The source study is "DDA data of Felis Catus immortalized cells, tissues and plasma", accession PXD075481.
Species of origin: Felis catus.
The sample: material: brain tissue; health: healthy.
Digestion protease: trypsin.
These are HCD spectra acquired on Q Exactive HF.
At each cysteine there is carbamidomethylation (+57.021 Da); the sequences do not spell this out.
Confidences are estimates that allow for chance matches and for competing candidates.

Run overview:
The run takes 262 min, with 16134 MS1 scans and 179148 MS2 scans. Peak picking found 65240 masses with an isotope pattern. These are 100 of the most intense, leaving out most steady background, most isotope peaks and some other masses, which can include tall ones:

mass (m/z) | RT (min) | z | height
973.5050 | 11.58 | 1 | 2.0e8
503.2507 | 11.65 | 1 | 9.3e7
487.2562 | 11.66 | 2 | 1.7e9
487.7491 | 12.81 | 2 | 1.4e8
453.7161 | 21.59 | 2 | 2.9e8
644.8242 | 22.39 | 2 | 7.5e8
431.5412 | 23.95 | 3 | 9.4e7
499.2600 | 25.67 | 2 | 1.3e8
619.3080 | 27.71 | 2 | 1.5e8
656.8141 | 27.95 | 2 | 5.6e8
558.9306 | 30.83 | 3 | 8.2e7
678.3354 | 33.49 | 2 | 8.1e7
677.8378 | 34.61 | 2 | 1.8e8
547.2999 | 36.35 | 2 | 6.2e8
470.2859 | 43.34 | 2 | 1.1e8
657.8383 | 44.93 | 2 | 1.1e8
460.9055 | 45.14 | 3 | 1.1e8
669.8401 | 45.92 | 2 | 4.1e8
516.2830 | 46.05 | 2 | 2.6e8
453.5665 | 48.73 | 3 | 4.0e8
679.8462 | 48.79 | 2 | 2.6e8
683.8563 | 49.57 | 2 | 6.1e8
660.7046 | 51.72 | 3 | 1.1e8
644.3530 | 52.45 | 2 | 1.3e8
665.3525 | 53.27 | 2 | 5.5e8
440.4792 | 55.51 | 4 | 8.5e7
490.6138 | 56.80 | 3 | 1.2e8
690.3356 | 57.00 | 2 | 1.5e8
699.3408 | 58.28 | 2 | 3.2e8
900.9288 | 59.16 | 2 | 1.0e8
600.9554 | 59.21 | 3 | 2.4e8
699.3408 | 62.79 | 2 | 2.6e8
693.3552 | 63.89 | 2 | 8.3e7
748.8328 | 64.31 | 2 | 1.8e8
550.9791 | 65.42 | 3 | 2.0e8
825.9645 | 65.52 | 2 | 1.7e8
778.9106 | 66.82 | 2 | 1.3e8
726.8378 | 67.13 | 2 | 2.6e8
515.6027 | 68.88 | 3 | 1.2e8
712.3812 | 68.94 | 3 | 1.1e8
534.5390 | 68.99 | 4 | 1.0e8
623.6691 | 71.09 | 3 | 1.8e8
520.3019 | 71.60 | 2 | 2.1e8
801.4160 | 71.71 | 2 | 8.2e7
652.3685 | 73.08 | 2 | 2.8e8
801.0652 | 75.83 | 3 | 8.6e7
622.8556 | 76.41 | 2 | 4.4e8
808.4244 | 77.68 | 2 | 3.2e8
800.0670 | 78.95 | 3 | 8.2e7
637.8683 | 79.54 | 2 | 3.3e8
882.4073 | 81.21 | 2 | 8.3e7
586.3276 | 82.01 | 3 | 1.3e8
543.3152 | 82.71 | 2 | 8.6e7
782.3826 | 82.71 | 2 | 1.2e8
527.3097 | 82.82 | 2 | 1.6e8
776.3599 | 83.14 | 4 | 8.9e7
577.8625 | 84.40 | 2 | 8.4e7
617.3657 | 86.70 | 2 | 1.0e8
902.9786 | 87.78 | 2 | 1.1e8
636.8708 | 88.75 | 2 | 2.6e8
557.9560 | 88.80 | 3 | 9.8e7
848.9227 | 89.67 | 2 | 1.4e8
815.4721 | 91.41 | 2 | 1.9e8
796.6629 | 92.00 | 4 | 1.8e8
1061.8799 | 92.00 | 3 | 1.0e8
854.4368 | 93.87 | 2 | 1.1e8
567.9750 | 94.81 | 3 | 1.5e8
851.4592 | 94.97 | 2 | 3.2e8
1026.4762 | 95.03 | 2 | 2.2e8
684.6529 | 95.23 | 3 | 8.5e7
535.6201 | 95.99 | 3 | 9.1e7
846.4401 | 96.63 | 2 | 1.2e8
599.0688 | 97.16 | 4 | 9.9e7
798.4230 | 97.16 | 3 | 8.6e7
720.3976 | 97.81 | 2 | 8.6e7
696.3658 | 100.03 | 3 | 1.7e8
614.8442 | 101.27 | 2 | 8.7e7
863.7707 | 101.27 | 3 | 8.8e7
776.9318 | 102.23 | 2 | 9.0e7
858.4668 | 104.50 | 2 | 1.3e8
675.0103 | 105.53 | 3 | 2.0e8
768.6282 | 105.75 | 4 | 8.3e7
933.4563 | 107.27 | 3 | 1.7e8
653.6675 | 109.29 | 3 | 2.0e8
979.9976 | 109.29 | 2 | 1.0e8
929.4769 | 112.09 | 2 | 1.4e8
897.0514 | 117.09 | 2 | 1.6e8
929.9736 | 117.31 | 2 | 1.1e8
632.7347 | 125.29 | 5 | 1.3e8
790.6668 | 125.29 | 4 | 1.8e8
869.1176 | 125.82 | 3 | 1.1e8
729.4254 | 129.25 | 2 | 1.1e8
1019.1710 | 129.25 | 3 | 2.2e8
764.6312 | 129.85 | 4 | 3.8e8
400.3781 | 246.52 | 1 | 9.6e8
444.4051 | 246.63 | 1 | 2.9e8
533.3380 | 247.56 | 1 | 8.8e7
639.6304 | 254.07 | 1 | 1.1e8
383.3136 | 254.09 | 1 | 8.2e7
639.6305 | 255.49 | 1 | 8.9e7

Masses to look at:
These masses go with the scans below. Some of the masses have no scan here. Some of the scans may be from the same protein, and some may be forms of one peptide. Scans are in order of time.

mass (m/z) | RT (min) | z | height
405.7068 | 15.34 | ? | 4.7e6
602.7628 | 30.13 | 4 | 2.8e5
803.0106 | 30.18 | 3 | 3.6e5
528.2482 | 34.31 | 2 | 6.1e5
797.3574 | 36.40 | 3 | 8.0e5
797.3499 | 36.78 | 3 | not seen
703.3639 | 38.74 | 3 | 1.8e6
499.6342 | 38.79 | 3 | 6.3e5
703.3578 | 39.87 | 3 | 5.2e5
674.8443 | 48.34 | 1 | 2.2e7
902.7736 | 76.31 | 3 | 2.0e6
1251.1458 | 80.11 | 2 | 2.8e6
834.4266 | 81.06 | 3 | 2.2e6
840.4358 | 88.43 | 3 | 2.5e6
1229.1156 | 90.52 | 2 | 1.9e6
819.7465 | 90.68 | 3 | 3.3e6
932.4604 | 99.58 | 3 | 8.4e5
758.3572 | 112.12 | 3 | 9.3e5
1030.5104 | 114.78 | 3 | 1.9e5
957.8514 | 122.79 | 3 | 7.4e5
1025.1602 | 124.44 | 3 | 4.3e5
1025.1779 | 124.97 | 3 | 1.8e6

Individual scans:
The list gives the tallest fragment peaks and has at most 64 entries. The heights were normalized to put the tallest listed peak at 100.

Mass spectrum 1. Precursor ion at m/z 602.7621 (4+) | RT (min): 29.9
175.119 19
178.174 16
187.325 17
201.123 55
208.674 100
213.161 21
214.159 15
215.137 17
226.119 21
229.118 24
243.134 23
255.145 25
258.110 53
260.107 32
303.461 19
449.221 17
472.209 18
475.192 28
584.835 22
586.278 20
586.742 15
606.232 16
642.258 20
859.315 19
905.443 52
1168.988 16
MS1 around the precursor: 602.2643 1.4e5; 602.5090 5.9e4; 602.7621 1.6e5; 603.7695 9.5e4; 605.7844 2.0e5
Candidates, best first: {"MQAQM(+15.99)QMQLQGGDGDGGAHGHHV via the M+2 peak": "40%", "M(+15.99)QAQMQMQLQGGDGDGGAHGHHV via the M+2 peak": "30%", "MQAQMQM(+15.99)QLQGGDGDGGAHGHHV via the M+2 peak": "10%"}
The peaks do not settle the modification site.
Explained peaks, assuming the first:
  255.145 y2
  260.107 b2
  449.221 y4
  472.209 y10(2+)
  475.192 QAQM(+15.99) internal
  586.278 y5
  586.742 y13(2+)
  606.232 b5
  642.258 y14-NH3(2+)

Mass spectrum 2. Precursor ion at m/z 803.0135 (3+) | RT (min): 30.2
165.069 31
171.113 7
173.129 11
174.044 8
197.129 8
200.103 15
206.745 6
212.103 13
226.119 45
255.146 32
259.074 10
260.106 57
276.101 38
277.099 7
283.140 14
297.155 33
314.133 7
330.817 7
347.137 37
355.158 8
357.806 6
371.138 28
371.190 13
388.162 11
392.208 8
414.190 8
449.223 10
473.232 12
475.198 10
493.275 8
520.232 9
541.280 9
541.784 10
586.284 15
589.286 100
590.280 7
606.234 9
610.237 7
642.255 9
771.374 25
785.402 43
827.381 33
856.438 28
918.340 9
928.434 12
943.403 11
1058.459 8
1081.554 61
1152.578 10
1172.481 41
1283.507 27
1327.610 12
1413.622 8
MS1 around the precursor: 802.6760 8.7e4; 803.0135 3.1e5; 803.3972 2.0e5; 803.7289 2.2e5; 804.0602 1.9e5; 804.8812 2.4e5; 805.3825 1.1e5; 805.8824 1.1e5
Candidates, best first: {"M(+15.99)QAQMQMQLQGGDGDGGAHGHHV via the M+1 peak": "95%"}
Explained peaks:
  212.103 b2-CH4SO
  255.146 y2
  259.074 b2-NH3
  276.101 b2
  283.140 b3-CH4SO
  347.137 b3
  388.162 QMQ internal
  392.208 y3
  449.223 y4
  475.198 b4
  586.284 y5
  606.234 b5
  642.255 y14-NH3(2+)
  771.374 y8
  943.403 y10
  1058.459 y11
  1172.481 y13
  1283.507 y14-NH3
  1413.622 y15

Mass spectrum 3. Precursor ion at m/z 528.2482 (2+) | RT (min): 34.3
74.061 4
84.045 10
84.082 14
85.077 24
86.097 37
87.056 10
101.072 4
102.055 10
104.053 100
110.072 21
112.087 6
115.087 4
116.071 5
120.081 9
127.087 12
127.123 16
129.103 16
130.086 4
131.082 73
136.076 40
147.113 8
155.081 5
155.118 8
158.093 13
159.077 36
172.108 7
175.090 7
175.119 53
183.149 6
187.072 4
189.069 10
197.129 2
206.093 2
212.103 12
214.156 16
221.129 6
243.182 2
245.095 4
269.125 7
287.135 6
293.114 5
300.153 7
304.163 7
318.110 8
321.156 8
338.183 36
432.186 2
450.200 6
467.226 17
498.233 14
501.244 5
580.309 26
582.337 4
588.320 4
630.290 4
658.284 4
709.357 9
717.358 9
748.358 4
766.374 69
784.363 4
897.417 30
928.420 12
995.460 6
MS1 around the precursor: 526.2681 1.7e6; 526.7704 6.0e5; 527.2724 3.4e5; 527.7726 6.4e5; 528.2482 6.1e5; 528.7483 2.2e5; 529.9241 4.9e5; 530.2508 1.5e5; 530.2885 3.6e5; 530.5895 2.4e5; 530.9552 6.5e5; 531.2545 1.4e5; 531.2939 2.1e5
Candidates, best first: {"SAMGELYER": "99%"}
Explained peaks:
  84.045 immonium E-H2O
  86.097 immonium L/I
  102.055 immonium E
  104.053 immonium M
  112.087 immonium R-NH3
  131.082 a2
  136.076 immonium Y
  158.093 y1-NH3
  159.077 b2
  175.119 y1
  187.072 GE internal
  189.069 MG internal
  287.135 y2-NH3
  293.114 YE internal
  304.163 y2
  318.110 MGE internal
  450.200 y3-NH3
  467.226 y3
  580.309 y4
  709.357 y5
  748.358 y6-H2O
  766.374 y6
  897.417 y7

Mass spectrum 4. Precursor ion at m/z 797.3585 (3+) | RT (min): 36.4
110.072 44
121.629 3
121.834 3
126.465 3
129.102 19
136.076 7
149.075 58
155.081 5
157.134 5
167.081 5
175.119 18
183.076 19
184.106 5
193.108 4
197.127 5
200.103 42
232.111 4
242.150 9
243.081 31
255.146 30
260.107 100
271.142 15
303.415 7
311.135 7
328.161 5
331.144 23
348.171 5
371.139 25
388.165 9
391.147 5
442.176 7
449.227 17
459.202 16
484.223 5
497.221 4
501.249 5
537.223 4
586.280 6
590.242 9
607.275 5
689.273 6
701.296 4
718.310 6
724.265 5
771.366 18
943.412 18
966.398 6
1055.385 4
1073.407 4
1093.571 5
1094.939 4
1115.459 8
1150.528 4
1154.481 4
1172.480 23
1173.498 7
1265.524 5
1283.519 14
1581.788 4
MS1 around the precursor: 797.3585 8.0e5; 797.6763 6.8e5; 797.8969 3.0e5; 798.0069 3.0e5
Candidates, best first: {"MQAQMQMQLQGGDGDGGAHGHHV": "99%"}
Explained peaks:
  110.072 immonium H
  200.103 QA internal
  232.111 a2
  242.150 QL internal
  243.081 b2-NH3
  255.146 y2
  260.107 b2
  328.161 QAQ internal
  331.144 b3
  388.165 QMQ internal
  391.147 MQM internal
  442.176 b4-NH3
  449.227 y4
  459.202 b4
  501.249 QMQL internal
  586.280 y5
  590.242 b5
  718.310 b6
  771.366 y8
  943.412 y10
  1115.459 y12
  1154.481 y13-H2O
  1172.480 y13
  1283.519 y14-NH3

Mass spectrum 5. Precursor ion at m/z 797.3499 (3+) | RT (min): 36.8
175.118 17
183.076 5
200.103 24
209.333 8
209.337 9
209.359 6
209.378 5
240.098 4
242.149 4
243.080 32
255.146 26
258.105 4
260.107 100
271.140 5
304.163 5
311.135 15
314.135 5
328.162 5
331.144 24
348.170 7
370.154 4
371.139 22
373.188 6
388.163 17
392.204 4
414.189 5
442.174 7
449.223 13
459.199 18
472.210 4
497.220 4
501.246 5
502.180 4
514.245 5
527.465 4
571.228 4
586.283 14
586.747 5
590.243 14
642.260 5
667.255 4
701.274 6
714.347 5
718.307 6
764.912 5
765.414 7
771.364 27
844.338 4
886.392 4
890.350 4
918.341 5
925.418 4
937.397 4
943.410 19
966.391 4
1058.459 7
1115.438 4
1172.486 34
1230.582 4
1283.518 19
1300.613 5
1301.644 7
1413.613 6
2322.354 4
The same precursor as scan 4 and at about the same time. The peaks in common include that scan's b5, b6, y2, y4, y5, y8, y10 and y13.
Candidates, best first: {"MQAQMQMQLQGGDGDGGAHGHHV": "99%"}
Explained peaks:
  200.103 QA internal
  242.149 QL internal
  243.080 b2-NH3
  255.146 y2
  260.107 b2
  328.162 QAQ internal
  331.144 b3
  373.188 MQL internal
  388.163 QMQ internal
  392.204 y3
  442.174 b4-NH3
  449.223 y4
  459.199 b4
  472.210 y10(2+)
  501.246 QMQL internal
  586.283 y5
  586.747 y13(2+)
  590.243 b5
  642.260 y14-NH3(2+)
  701.274 b6-NH3
  714.347 y7
  718.307 b6
  771.364 y8
  886.392 y9
  943.410 y10
  1172.486 y13
  1283.518 y14-NH3
  1413.613 y15

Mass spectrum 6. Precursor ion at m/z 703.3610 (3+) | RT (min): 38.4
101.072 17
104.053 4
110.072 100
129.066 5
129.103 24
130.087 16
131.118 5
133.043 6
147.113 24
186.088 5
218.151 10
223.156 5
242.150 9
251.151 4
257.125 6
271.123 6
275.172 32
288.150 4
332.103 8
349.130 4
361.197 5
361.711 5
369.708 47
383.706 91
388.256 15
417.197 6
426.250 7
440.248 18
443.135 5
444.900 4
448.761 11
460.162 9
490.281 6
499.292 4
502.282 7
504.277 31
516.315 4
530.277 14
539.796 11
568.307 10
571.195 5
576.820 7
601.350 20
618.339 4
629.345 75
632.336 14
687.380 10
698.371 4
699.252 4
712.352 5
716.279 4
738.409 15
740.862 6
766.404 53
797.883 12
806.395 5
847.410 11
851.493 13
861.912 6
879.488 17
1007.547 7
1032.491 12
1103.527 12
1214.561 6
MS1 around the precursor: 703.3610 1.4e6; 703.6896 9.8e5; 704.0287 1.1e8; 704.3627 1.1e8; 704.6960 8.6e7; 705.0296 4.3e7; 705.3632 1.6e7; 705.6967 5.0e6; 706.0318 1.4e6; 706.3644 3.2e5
Candidates, best first: {"QQQAGRSAMGELYEREVR": "60%"}
Explained peaks:
  101.072 a1
  104.053 immonium M
  257.125 b2

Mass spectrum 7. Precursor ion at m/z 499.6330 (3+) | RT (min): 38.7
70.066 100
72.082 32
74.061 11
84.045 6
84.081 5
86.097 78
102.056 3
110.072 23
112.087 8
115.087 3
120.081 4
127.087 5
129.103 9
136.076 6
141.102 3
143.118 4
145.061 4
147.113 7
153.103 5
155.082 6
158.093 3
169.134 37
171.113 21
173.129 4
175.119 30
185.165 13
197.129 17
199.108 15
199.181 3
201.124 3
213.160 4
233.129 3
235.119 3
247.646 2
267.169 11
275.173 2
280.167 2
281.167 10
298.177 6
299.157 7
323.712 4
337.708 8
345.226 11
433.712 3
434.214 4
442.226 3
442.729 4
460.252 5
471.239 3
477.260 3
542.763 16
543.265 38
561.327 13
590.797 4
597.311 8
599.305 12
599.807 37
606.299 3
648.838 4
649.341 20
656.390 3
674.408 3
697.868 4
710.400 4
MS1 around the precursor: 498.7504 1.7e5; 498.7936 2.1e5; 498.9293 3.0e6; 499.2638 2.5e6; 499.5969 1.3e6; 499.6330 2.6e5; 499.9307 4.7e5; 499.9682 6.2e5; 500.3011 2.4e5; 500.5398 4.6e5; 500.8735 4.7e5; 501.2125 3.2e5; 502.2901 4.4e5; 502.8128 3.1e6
Candidates, best first: {"GLRPHLLIHDGIR": "99%"}
Explained peaks:
  70.066 immonium P
  86.097 immonium L/I
  110.072 immonium H
  112.087 immonium R-NH3
  143.118 a2
  153.103 b2-H2O
  158.093 y1-NH3
  171.113 b2
  175.119 y1
  235.119 PH internal
  281.167 b5(2+)
  299.157 y5(2+)
  337.708 b6(2+)
  345.226 y3
  460.252 y4
  561.327 b5
  597.311 y5
  674.408 b6
  710.400 y6

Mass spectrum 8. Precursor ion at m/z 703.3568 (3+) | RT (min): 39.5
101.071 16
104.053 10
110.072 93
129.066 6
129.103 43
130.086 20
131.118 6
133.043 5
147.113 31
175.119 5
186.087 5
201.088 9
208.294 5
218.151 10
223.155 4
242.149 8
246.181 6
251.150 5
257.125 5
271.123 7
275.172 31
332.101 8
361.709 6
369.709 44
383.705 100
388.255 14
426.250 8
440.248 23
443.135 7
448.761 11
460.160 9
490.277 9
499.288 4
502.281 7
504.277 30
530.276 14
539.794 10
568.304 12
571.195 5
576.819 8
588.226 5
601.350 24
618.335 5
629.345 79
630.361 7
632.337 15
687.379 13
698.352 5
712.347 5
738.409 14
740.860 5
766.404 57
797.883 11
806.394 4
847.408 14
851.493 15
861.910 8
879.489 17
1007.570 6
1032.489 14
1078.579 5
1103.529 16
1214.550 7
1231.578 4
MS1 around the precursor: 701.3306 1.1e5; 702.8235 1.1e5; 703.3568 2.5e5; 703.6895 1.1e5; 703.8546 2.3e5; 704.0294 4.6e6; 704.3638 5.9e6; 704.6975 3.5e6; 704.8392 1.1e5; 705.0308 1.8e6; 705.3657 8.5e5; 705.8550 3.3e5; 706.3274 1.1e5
Candidates, best first: {"QQQAGRSAMGELYEREVR": "60%"}
Explained peaks:
  101.071 a1
  104.053 immonium M
  175.119 y1
  257.125 b2

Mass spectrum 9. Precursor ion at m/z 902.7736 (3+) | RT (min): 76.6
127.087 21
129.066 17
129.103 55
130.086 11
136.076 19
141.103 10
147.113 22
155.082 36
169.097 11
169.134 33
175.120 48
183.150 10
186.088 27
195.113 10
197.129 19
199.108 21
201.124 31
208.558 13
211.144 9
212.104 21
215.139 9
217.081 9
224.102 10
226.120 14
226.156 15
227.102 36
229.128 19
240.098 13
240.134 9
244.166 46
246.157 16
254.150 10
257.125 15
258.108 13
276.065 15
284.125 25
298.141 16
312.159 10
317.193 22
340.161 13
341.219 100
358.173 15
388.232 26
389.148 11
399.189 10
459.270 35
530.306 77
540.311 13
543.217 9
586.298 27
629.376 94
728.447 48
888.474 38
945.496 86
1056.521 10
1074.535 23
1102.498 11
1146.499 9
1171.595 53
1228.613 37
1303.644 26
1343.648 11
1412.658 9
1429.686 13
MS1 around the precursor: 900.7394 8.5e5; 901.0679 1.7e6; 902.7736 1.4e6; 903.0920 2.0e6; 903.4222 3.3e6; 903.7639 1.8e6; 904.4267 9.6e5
Candidates, best first: {"GAGATSSTDSLDTLSNGPEGCVVAAAAAR": "99%"}
Explained peaks:
  127.087 GP-CO internal
  129.066 b2
  155.082 GP internal
  175.120 y1
  186.088 b3
  197.129 TL-H2O internal
  199.108 PE-CO internal
  201.124 SL internal
  215.139 TL internal
  217.081 TD internal
  227.102 PE internal
  229.128 y2-NH3
  246.157 y2
  257.125 b4
  284.125 GPE internal
  317.193 y3
  340.161 b5-H2O
  341.219 VVAA internal
  358.173 b5
  388.232 y4
  459.270 y5
  530.306 y6
  586.298 y12(2+)
  629.376 y7
  728.447 y8
  888.474 y9
  945.496 y10
  1056.521 y11-H2O
  1074.535 y11
  1146.499 b13-H2O
  1171.595 y12
  1228.613 y13
  1412.658 y15-NH3
  1429.686 y15

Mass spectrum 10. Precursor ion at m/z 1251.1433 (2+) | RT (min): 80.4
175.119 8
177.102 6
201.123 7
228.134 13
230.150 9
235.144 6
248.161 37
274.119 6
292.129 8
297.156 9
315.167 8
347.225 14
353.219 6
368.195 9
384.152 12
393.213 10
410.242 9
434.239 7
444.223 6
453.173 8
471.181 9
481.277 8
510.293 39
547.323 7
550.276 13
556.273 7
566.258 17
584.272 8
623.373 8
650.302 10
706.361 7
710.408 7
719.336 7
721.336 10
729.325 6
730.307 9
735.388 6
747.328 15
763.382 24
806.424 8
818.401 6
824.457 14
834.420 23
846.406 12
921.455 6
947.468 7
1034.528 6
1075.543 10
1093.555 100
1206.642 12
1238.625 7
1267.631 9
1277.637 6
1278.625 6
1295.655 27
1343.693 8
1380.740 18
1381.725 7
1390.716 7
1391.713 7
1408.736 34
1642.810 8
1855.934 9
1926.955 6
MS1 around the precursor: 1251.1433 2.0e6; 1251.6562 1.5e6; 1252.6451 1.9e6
Candidates, best first: {"GLGFSIAGGVGNQHIPGDNSIYVTK": "95%"}
Explained peaks:
  201.123 SI internal
  228.134 b3
  230.150 y2-H2O
  248.161 y2
  274.119 GFS-H2O internal
  292.129 GFS internal
  297.156 NSI-H2O internal
  315.167 NSI internal
  347.225 y3
  384.152 PGDN internal
  444.223 b5-H2O
  471.181 PGDNS internal
  510.293 y4
  584.272 PGDNSI internal
  623.373 y5
  710.408 y6
  824.457 y7
  921.455 y8-H2O
  1075.543 y10-H2O
  1093.555 y10
  1206.642 y11
  1277.637 b14-H2O
  1278.625 b14-NH3
  1295.655 b14
  1343.693 y12
  1380.740 a15
  1390.716 b15-H2O
  1391.713 b15-NH3
  1408.736 b15
  1642.810 y15
  1855.934 y18
  1926.955 y19

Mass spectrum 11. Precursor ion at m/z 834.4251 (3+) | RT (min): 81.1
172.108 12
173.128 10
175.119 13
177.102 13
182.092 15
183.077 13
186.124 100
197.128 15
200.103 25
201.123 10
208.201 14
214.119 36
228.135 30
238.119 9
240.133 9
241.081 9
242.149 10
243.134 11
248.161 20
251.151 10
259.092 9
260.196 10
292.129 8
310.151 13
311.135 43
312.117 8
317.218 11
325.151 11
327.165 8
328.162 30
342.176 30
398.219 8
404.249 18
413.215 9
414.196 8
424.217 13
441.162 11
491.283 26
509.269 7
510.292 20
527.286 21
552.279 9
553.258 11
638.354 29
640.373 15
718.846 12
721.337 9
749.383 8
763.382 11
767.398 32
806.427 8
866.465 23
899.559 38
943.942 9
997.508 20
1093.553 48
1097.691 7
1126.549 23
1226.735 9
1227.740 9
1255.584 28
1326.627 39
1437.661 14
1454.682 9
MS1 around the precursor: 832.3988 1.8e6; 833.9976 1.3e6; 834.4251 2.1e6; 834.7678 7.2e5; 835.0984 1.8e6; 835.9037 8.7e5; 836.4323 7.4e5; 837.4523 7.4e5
Same neutral mass as scan 10, at another charge. Shared peaks include that scan's b3, y2, y4 and y10.
Candidates, best first: {"GLGFSIAGGVGNQHIPGDNSIYVTK": "60%"}
Explained peaks:
  228.135 b3
  248.161 y2
  510.292 y4
  806.427 y7-H2O
  1093.553 y10
Another precursor seems to contribute: NVQAEEMVEFSSGLK (2+, m/z 834.41): b2 214.119, y2 260.196, y3 317.218, b3 342.176, y4 404.249, b4 413.215, y5 491.283, y6 638.354, y7 767.398, y8 866.465, y9 997.508, y10 1126.549, y11 1255.584, y12 1326.627, y13 1454.682

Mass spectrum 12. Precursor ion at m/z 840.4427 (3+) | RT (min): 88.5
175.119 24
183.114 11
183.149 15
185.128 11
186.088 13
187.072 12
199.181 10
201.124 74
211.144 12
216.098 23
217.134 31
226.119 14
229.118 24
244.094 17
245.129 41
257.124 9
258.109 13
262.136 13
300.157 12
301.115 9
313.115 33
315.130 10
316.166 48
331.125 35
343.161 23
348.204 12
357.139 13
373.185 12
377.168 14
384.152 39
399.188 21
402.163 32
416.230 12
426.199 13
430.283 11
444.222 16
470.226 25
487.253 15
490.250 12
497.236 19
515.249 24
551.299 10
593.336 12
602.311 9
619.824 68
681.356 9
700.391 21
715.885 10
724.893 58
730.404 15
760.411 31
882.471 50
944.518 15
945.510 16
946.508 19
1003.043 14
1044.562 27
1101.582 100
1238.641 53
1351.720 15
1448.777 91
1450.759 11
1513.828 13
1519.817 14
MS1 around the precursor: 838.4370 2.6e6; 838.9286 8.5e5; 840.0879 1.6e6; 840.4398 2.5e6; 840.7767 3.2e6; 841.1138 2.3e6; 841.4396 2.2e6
Candidates, best first: {"SGADALLGAPFAPLHGGGSLHYALAR": "99%"}
Explained peaks:
  175.119 y1
  183.114 SL-H2O internal
  183.149 PL-CO internal
  185.128 AL internal
  187.072 AD internal
  201.124 SL internal
  211.144 PL internal
  216.098 b3
  217.134 PF-CO internal
  226.119 GAP internal
  244.094 GAD internal
  245.129 PF internal
  258.109 ADA internal
  300.157 DAL internal
  313.115 b4-H2O
  315.130 GADA internal
  316.166 APF internal
  331.125 b4
  348.204 PLH internal
  373.185 GAPF internal
  384.152 b5-H2O
  402.163 b5
  430.283 y4
  487.253 a6
  497.236 b6-H2O
  515.249 b6
  551.299 y11(2+)
  593.336 y5
  619.824 y12(2+)
  715.885 y14-H2O(2+)
  724.893 y14(2+)
  730.404 y6
  760.411 y15(2+)
  882.471 y17(2+)
  946.508 y19(2+)
  1003.043 y20(2+)
  1044.562 y10
  1101.582 y11
  1238.641 y12
  1351.720 y13
  1448.777 y14
  1519.817 y15

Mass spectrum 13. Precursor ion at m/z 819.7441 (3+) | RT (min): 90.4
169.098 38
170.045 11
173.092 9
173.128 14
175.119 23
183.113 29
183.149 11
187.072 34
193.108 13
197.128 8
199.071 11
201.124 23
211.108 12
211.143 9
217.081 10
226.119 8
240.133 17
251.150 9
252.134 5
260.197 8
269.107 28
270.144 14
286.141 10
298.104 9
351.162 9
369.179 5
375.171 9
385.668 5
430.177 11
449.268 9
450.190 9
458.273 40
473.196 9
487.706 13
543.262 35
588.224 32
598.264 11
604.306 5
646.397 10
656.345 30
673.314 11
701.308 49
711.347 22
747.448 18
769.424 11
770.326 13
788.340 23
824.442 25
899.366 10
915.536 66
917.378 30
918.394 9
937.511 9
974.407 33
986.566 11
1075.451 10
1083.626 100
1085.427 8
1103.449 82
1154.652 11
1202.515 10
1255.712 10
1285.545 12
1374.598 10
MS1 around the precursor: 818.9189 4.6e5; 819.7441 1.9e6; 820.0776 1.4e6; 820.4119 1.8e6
Candidates, best first: {"HMGFDISEGEVTAPAPATCLILK": "99%"}
Explained peaks:
  169.098 AP internal
  173.092 TA internal
  173.128 IS-CO internal
  183.113 IS-H2O internal
  187.072 EG internal
  199.071 SE-H2O internal
  201.124 IS internal
  217.081 SE internal
  240.133 APA internal
  252.134 TAP-H2O internal
  260.197 y2
  269.107 b2
  270.144 TAP internal
  286.141 GEV internal
  351.162 b6(2+)
  375.171 TCL internal
  385.668 b7-H2O(2+)
  430.177 PATC internal
  449.268 y8-H2O(2+)
  450.190 b8-H2O(2+)
  458.273 y8(2+)
  473.196 b4
  487.706 b9(2+)
  543.262 PATCL internal
  588.224 b5
  598.264 PAPATC internal
  646.397 y5
  656.345 PATCLI internal
  673.314 a6
  701.308 b6
  747.448 y6
  770.326 b7-H2O
  788.340 b7
  899.366 b8-H2O
  915.536 y8
  917.378 b8
  974.407 b9
  986.566 y9
  1075.451 a10
  1083.626 y10
  1085.427 b10-H2O
  1103.449 b10
  1154.652 y11
  1202.515 b11
  1255.712 y12
  1285.545 b12-H2O
  1374.598 b13

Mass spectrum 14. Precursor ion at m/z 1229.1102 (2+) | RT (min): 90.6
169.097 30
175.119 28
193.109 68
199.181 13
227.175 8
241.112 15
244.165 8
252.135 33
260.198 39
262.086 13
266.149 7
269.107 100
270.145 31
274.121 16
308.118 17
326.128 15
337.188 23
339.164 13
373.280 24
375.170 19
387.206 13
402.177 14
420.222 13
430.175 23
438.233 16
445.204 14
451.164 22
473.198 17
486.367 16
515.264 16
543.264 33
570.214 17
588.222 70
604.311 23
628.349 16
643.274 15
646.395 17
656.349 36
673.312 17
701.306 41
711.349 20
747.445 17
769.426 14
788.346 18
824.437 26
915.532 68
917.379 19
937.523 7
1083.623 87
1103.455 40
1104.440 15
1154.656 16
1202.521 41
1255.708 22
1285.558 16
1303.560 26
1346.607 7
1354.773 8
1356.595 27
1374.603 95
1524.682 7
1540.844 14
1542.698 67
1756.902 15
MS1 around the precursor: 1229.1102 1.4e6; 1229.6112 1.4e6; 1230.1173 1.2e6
Same neutral mass as scan 13, at another charge and at about the same time. Recurring here: scan 13's b13, y2, y5, y6, y8, y10, y11 and y12.
Candidates, best first: {"HMGFDISEGEVTAPAPATCLILK": "99%"}
Explained peaks:
  169.097 AP internal
  199.181 LI-CO internal
  227.175 LI internal
  241.112 a2
  252.135 TAP-H2O internal
  260.198 y2
  262.086 TC internal
  266.149 PAP internal
  269.107 b2
  270.145 TAP internal
  274.121 CL internal
  308.118 b3-H2O
  326.128 b3
  337.188 APAP internal
  373.280 y3
  375.170 TCL internal
  387.206 CLI internal
  430.175 PATC internal
  438.233 PAPAT internal
  445.204 a4
  451.164 MGFD internal
  473.198 b4
  486.367 y4
  543.264 PATCL internal
  570.214 b5-H2O
  588.222 b5
  628.349 y12(2+)
  643.274 b12-H2O(2+)
  646.395 y5
  673.312 a6
  701.306 b6
  747.445 y6
  788.346 b7
  915.532 y8
  917.379 b8
  1083.623 y10
  1103.455 b10
  1154.656 y11
  1202.521 b11
  1255.708 y12
  1285.558 b12-H2O
  1303.560 b12
  1346.607 a13
  1354.773 y13
  1356.595 b13-H2O
  1374.603 b13
  1524.682 b15-H2O
  1540.844 y15
  1542.698 b15
  1756.902 y17

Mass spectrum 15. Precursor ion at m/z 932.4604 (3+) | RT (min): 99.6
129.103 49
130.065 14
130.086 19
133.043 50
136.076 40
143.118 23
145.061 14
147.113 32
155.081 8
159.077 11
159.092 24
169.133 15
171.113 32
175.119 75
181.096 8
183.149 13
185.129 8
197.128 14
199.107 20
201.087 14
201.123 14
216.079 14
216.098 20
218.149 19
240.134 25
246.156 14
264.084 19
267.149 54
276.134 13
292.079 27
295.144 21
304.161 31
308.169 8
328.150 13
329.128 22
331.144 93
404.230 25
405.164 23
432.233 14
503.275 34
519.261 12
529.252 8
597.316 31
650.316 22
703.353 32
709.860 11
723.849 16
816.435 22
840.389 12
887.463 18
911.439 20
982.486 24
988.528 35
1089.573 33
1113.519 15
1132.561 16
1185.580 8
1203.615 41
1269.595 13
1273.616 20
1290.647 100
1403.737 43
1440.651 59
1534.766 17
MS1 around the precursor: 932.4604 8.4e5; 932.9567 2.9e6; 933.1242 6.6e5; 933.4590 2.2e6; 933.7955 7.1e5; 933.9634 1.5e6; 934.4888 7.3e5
Candidates, best first: {"GTSDVLLQAEALAQEHSALSQQVDER": "60%"}
Explained peaks:
  159.077 b2
  175.119 y1
  304.161 y2
  911.439 b18(2+)
  982.486 y18-H2O(2+)
  1132.561 y10
Another precursor seems to contribute: AVCMLSNTTAIAEAWAR (2+, m/z 932.96): b2 171.113, y2 246.156, b3 331.144, y3 432.233, y4 503.275, y6 703.353, y7 816.435, y9 988.528, y10 1089.573, y11 1203.615, y12 1290.647, y13 1403.737, y14 1534.766

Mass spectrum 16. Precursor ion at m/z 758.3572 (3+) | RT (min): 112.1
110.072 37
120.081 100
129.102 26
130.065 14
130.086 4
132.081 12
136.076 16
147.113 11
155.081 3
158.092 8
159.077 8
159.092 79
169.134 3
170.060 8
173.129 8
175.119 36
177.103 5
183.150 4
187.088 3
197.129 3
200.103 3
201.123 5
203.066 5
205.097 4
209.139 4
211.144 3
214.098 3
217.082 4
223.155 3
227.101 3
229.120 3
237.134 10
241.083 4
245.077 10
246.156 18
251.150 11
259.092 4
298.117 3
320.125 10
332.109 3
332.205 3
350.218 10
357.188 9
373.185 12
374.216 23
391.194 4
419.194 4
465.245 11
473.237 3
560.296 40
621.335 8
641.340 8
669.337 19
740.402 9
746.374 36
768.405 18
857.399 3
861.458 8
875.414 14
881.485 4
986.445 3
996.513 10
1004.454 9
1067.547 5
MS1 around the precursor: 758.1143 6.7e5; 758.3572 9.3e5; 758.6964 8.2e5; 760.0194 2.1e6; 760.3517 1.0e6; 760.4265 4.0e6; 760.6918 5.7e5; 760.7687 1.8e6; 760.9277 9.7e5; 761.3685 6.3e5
Candidates, best first: {"FGDVLHVLDASDEEWWQAR": "99%"}
Explained peaks:
  110.072 immonium H
  120.081 immonium F
  158.092 y1-NH3
  159.077 AS internal
  159.092 immonium W
  175.119 y1
  177.103 a2
  187.088 b2-H2O
  200.103 QA internal
  201.123 LD-CO internal
  203.066 SD internal
  205.097 b2
  209.139 HV-CO internal
  217.082 DE-CO internal
  223.155 LH-CO internal
  229.120 LD internal
  237.134 HV internal
  241.083 EE-H2O internal
  245.077 DE internal
  246.156 y2
  251.150 LH internal
  259.092 EE internal
  320.125 b3
  332.109 SDE internal
  350.218 VLH internal
  357.188 y3-NH3
  374.216 y3
  419.194 b4
  465.245 DVLH internal
  560.296 y4
  641.340 a6
  669.337 b6
  746.374 y5
  768.405 b7
  857.399 b15(2+)
  875.414 y6
  881.485 b8
  986.445 y7-H2O
  996.513 b9
  1004.454 y7
  1067.547 b10

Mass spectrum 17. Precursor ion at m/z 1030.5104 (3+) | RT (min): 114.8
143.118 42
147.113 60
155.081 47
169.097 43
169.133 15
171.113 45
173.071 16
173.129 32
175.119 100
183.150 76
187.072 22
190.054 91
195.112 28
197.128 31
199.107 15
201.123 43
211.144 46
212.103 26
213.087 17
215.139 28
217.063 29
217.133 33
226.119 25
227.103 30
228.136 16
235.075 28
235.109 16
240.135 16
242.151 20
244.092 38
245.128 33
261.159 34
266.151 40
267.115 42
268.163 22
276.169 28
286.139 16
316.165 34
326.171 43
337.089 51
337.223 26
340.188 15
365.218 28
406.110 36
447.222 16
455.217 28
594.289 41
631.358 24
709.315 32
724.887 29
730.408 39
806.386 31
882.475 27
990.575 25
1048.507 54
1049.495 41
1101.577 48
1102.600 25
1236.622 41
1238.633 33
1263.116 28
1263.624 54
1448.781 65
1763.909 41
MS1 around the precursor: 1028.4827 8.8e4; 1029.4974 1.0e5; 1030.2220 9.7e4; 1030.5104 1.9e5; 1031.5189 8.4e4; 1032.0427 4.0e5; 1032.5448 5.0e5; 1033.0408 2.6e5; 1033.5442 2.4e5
Compared with scan 12, the neutral mass is about 570.20 Da heavier. Recurring here: that scan's y1, y6, y11, y12, y14, y14(2+) and y17(2+).
Candidates, best first: {"(+42.01)-M(+15.99)M(+15.99)SFSGADALLGAPFAPLHGGGSLHYALAR": "90%"}
Explained peaks:
  175.119 y1
  190.054 b1
  226.119 GAP internal
  242.151 LGA internal
  244.092 GAD internal
  316.165 APF internal
  337.089 b2
  406.110 b3-H2O
  724.887 y14(2+)
  730.408 y6
  882.475 y17(2+)
  1101.577 y11
  1238.633 y12
  1448.781 y14
  1763.909 y17

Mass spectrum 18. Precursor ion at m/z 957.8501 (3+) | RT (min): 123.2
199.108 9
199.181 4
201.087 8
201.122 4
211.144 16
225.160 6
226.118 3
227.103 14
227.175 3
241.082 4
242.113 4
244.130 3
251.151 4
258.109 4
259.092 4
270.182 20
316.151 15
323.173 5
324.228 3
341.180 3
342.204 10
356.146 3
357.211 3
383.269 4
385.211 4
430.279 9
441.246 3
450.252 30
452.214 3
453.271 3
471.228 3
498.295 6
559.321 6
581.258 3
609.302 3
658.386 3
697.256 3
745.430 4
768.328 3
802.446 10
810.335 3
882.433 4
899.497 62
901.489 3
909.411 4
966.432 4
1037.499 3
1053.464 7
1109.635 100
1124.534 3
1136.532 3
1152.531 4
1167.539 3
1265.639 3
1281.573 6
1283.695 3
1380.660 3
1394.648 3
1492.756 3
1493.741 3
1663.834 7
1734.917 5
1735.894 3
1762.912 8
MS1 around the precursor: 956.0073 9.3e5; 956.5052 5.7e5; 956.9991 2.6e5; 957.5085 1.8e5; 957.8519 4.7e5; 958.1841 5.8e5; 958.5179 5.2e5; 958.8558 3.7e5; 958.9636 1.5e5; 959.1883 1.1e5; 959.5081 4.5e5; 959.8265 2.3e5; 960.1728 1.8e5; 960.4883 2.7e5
Candidates, best first: {"GVLLDISGVLHDSGEGGGVPIPGSVEALAR": "90%"}
Explained peaks:
  199.181 LL-CO internal
  201.087 EA internal
  201.122 IS internal
  211.144 PI internal
  226.118 SGV-H2O internal
  227.175 LL internal
  242.113 PGS internal
  244.130 SGV internal
  251.151 LH internal
  270.182 b3
  316.151 DIS internal
  342.204 LLD internal
  383.269 b4
  385.211 EALA internal
  430.279 y4
  441.246 y9-H2O(2+)
  450.252 y9(2+)
  498.295 b5
  559.321 y5
  658.386 y6
  745.430 y7
  802.446 y8
  899.497 y9
  1109.635 y11
  1492.756 b15
  1663.834 b18
  1734.917 a19
  1762.912 b19

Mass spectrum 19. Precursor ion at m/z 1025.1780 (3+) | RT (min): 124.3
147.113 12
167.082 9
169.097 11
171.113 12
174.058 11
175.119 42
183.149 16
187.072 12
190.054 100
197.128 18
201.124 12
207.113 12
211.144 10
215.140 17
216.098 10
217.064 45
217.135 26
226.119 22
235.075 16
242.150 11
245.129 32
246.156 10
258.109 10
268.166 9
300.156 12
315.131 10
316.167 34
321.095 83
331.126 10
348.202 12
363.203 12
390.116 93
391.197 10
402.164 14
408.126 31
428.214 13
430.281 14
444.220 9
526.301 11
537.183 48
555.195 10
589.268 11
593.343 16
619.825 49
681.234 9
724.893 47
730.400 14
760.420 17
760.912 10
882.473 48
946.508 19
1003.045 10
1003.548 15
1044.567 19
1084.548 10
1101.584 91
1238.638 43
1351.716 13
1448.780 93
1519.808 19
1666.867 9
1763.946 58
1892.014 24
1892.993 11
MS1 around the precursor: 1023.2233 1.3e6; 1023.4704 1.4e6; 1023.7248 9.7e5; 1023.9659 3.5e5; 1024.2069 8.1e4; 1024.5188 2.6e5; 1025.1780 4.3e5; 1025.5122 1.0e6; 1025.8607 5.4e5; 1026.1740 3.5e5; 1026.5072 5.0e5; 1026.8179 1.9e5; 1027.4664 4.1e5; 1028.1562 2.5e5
Relative to scan 17, the neutral mass is about 16.00 Da lighter. Recurring here: that scan's y1, y6, y11, y12, y14, y14(2+), y17 and y17(2+). Moved by the same mass: that scan's b2 to 321.095.
Candidates, best first: {"(+42.01)-M(+15.99)MSFSGADALLGAPFAPLHGGGSLHYALAR": "70%", "(+42.01)-MM(+15.99)SFSGADALLGAPFAPLHGGGSLHYALAR": "30%"}
The peaks do not settle the modification site.
Explained peaks, assuming the first:
  169.097 AP internal
  171.113 LG internal
  175.119 y1
  183.149 PL-CO internal
  187.072 AD internal
  190.054 b1
  201.124 SL internal
  211.144 PL internal
  216.098 SGA internal
  217.135 PF-CO internal
  226.119 GAP internal
  242.150 LGA internal
  245.129 PF internal
  246.156 y2
  258.109 ADA internal
  300.156 DAL internal
  315.131 GADA internal
  316.167 APF internal
  321.095 b2
  331.126 SGAD internal
  348.202 PLH internal
  390.116 b3-H2O
  408.126 b3
  430.281 y4
  526.301 PFAPL internal
  537.183 b4-H2O
  555.195 b4
  593.343 y5
  619.825 y12(2+)
  681.234 b6-H2O
  724.893 y14(2+)
  730.400 y6
  760.420 y15(2+)
  882.473 y17(2+)
  946.508 y19(2+)
  1003.045 y20(2+)
  1003.548 y20(2+) M+1
  1044.567 y10
  1084.548 y11-NH3
  1101.584 y11
  1238.638 y12
  1351.716 y13
  1448.780 y14
  1519.808 y15
  1666.867 y16
  1763.946 y17
  1892.014 y19

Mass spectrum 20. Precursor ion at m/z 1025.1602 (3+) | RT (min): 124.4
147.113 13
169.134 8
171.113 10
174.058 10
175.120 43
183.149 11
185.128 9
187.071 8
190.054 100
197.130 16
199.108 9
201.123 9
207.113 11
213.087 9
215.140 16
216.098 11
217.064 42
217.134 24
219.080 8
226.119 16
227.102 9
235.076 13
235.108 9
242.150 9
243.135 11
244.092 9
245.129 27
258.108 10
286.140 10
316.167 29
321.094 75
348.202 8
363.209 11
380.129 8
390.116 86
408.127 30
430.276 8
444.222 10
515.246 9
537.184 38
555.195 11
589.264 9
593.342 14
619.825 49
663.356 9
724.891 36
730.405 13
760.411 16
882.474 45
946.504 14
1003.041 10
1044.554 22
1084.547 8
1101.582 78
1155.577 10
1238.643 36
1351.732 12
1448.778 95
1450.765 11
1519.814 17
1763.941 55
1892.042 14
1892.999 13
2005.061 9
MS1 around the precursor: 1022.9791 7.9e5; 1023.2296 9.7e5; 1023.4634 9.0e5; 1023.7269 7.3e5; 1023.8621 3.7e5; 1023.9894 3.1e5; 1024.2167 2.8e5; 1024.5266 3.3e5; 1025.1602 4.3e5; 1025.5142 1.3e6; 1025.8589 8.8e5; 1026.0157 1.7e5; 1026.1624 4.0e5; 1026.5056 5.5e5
Compared with scan 17, the neutral mass is about 16.05 Da lighter. Recurring here: scan 17's y1, y6, y11, y12, y14, y14(2+), y17 and y17(2+).
Candidates, best first: {"(+42.01)-M(+15.99)MSFSGADALLGAPFAPLHGGGSLHYALAR": "70%", "(+42.01)-MM(+15.99)SFSGADALLGAPFAPLHGGGSLHYALAR": "30%"}
The peaks do not settle the modification site.
Explained peaks, assuming the first:
  171.113 LG internal
  175.120 y1
  185.128 AL internal
  187.071 AD internal
  190.054 b1
  201.123 SL internal
  207.113 SF-CO internal
  216.098 SGA internal
  217.134 PF-CO internal
  219.080 MS internal
  226.119 GAP internal
  235.108 SF internal
  242.150 LGA internal
  244.092 GAD internal
  245.129 PF internal
  258.108 ADA internal
  316.167 APF internal
  321.094 b2
  348.202 PLH internal
  380.129 a3
  390.116 b3-H2O
  408.127 b3
  430.276 y4
  537.184 b4-H2O
  555.195 b4
  593.342 y5
  619.825 y12(2+)
  724.891 y14(2+)
  730.405 y6
  760.411 y15(2+)
  882.474 y17(2+)
  946.504 y19(2+)
  1003.041 y20(2+)
  1044.554 y10
  1084.547 y11-NH3
  1101.582 y11
  1238.643 y12
  1351.732 y13
  1448.778 y14
  1519.814 y15
  1763.941 y17

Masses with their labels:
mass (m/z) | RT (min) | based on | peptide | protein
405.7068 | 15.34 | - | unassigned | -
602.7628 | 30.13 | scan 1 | MQAQM(+15.99)QMQLQGGDGDGGAHGHHV via the M+2 peak (site uncertain) | SEPTIN2
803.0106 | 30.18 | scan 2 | M(+15.99)QAQMQMQLQGGDGDGGAHGHHV via the M+1 peak | SEPTIN2
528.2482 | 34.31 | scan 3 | SAMGELYER | NEFH
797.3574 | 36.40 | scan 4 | MQAQMQMQLQGGDGDGGAHGHHV | SEPTIN2
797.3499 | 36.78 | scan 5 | MQAQMQMQLQGGDGDGGAHGHHV | SEPTIN2
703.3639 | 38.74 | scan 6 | QQQAGRSAMGELYEREVR (uncertain) | NEFH, if the peptide is right
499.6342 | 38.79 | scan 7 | GLRPHLLIHDGIR | LHPP
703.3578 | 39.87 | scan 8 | QQQAGRSAMGELYEREVR (uncertain) | NEFH, if the peptide is right
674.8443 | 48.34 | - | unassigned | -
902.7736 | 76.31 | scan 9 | GAGATSSTDSLDTLSNGPEGCVVAAAAAR | NEFH
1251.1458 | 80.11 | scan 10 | GLGFSIAGGVGNQHIPGDNSIYVTK | Discs large MAGUK scaffold protein 4 (A0ABI7XN48)
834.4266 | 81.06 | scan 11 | GLGFSIAGGVGNQHIPGDNSIYVTK (uncertain) | Discs large MAGUK scaffold protein 4 (A0ABI7XN48), if the peptide is right
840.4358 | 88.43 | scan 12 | SGADALLGAPFAPLHGGGSLHYALAR | NEFH
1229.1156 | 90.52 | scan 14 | HMGFDISEGEVTAPAPATCLILK | LHPP
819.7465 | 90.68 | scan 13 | HMGFDISEGEVTAPAPATCLILK | LHPP
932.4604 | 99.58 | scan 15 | GTSDVLLQAEALAQEHSALSQQVDER (uncertain) | DST, if the peptide is right
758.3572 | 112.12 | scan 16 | FGDVLHVLDASDEEWWQAR | Discs large MAGUK scaffold protein 4 (A0ABI7XN48)
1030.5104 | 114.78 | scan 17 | (+42.01)-M(+15.99)M(+15.99)SFSGADALLGAPFAPLHGGGSLHYALAR | NEFH
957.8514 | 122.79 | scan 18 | GVLLDISGVLHDSGEGGGVPIPGSVEALAR | LHPP
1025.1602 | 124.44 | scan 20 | (+42.01)-M(+15.99)MSFSGADALLGAPFAPLHGGGSLHYALAR (site uncertain) | NEFH
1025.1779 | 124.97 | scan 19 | (+42.01)-M(+15.99)MSFSGADALLGAPFAPLHGGGSLHYALAR (site uncertain) | NEFH

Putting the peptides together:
- Scans 3, 9, 12, 17, 19 and 20: 4 peptides of IF rod domain-containing protein (NEFH, A0ABI7ZCU4). These scans cover residues 1-30, 64-92 and 137-145 of its 1098 residues. Scans 6 and 8 may belong here too.
- Scans 7, 13, 14 and 18: 3 peptides of Phospholysine phosphohistidine inorganic pyrophosphate phosphatase (LHPP, A0ABI7WPR4). These scans cover residues 13-42, 70-92 and 95-107 of its 284 residues.
- Scans 10 and 16: 2 peptides of Discs large MAGUK scaffold protein 4 (A0ABI7XN48). These scans cover residues 239-263 and 526-544 of its 794 residues. Scan 11 may belong here too.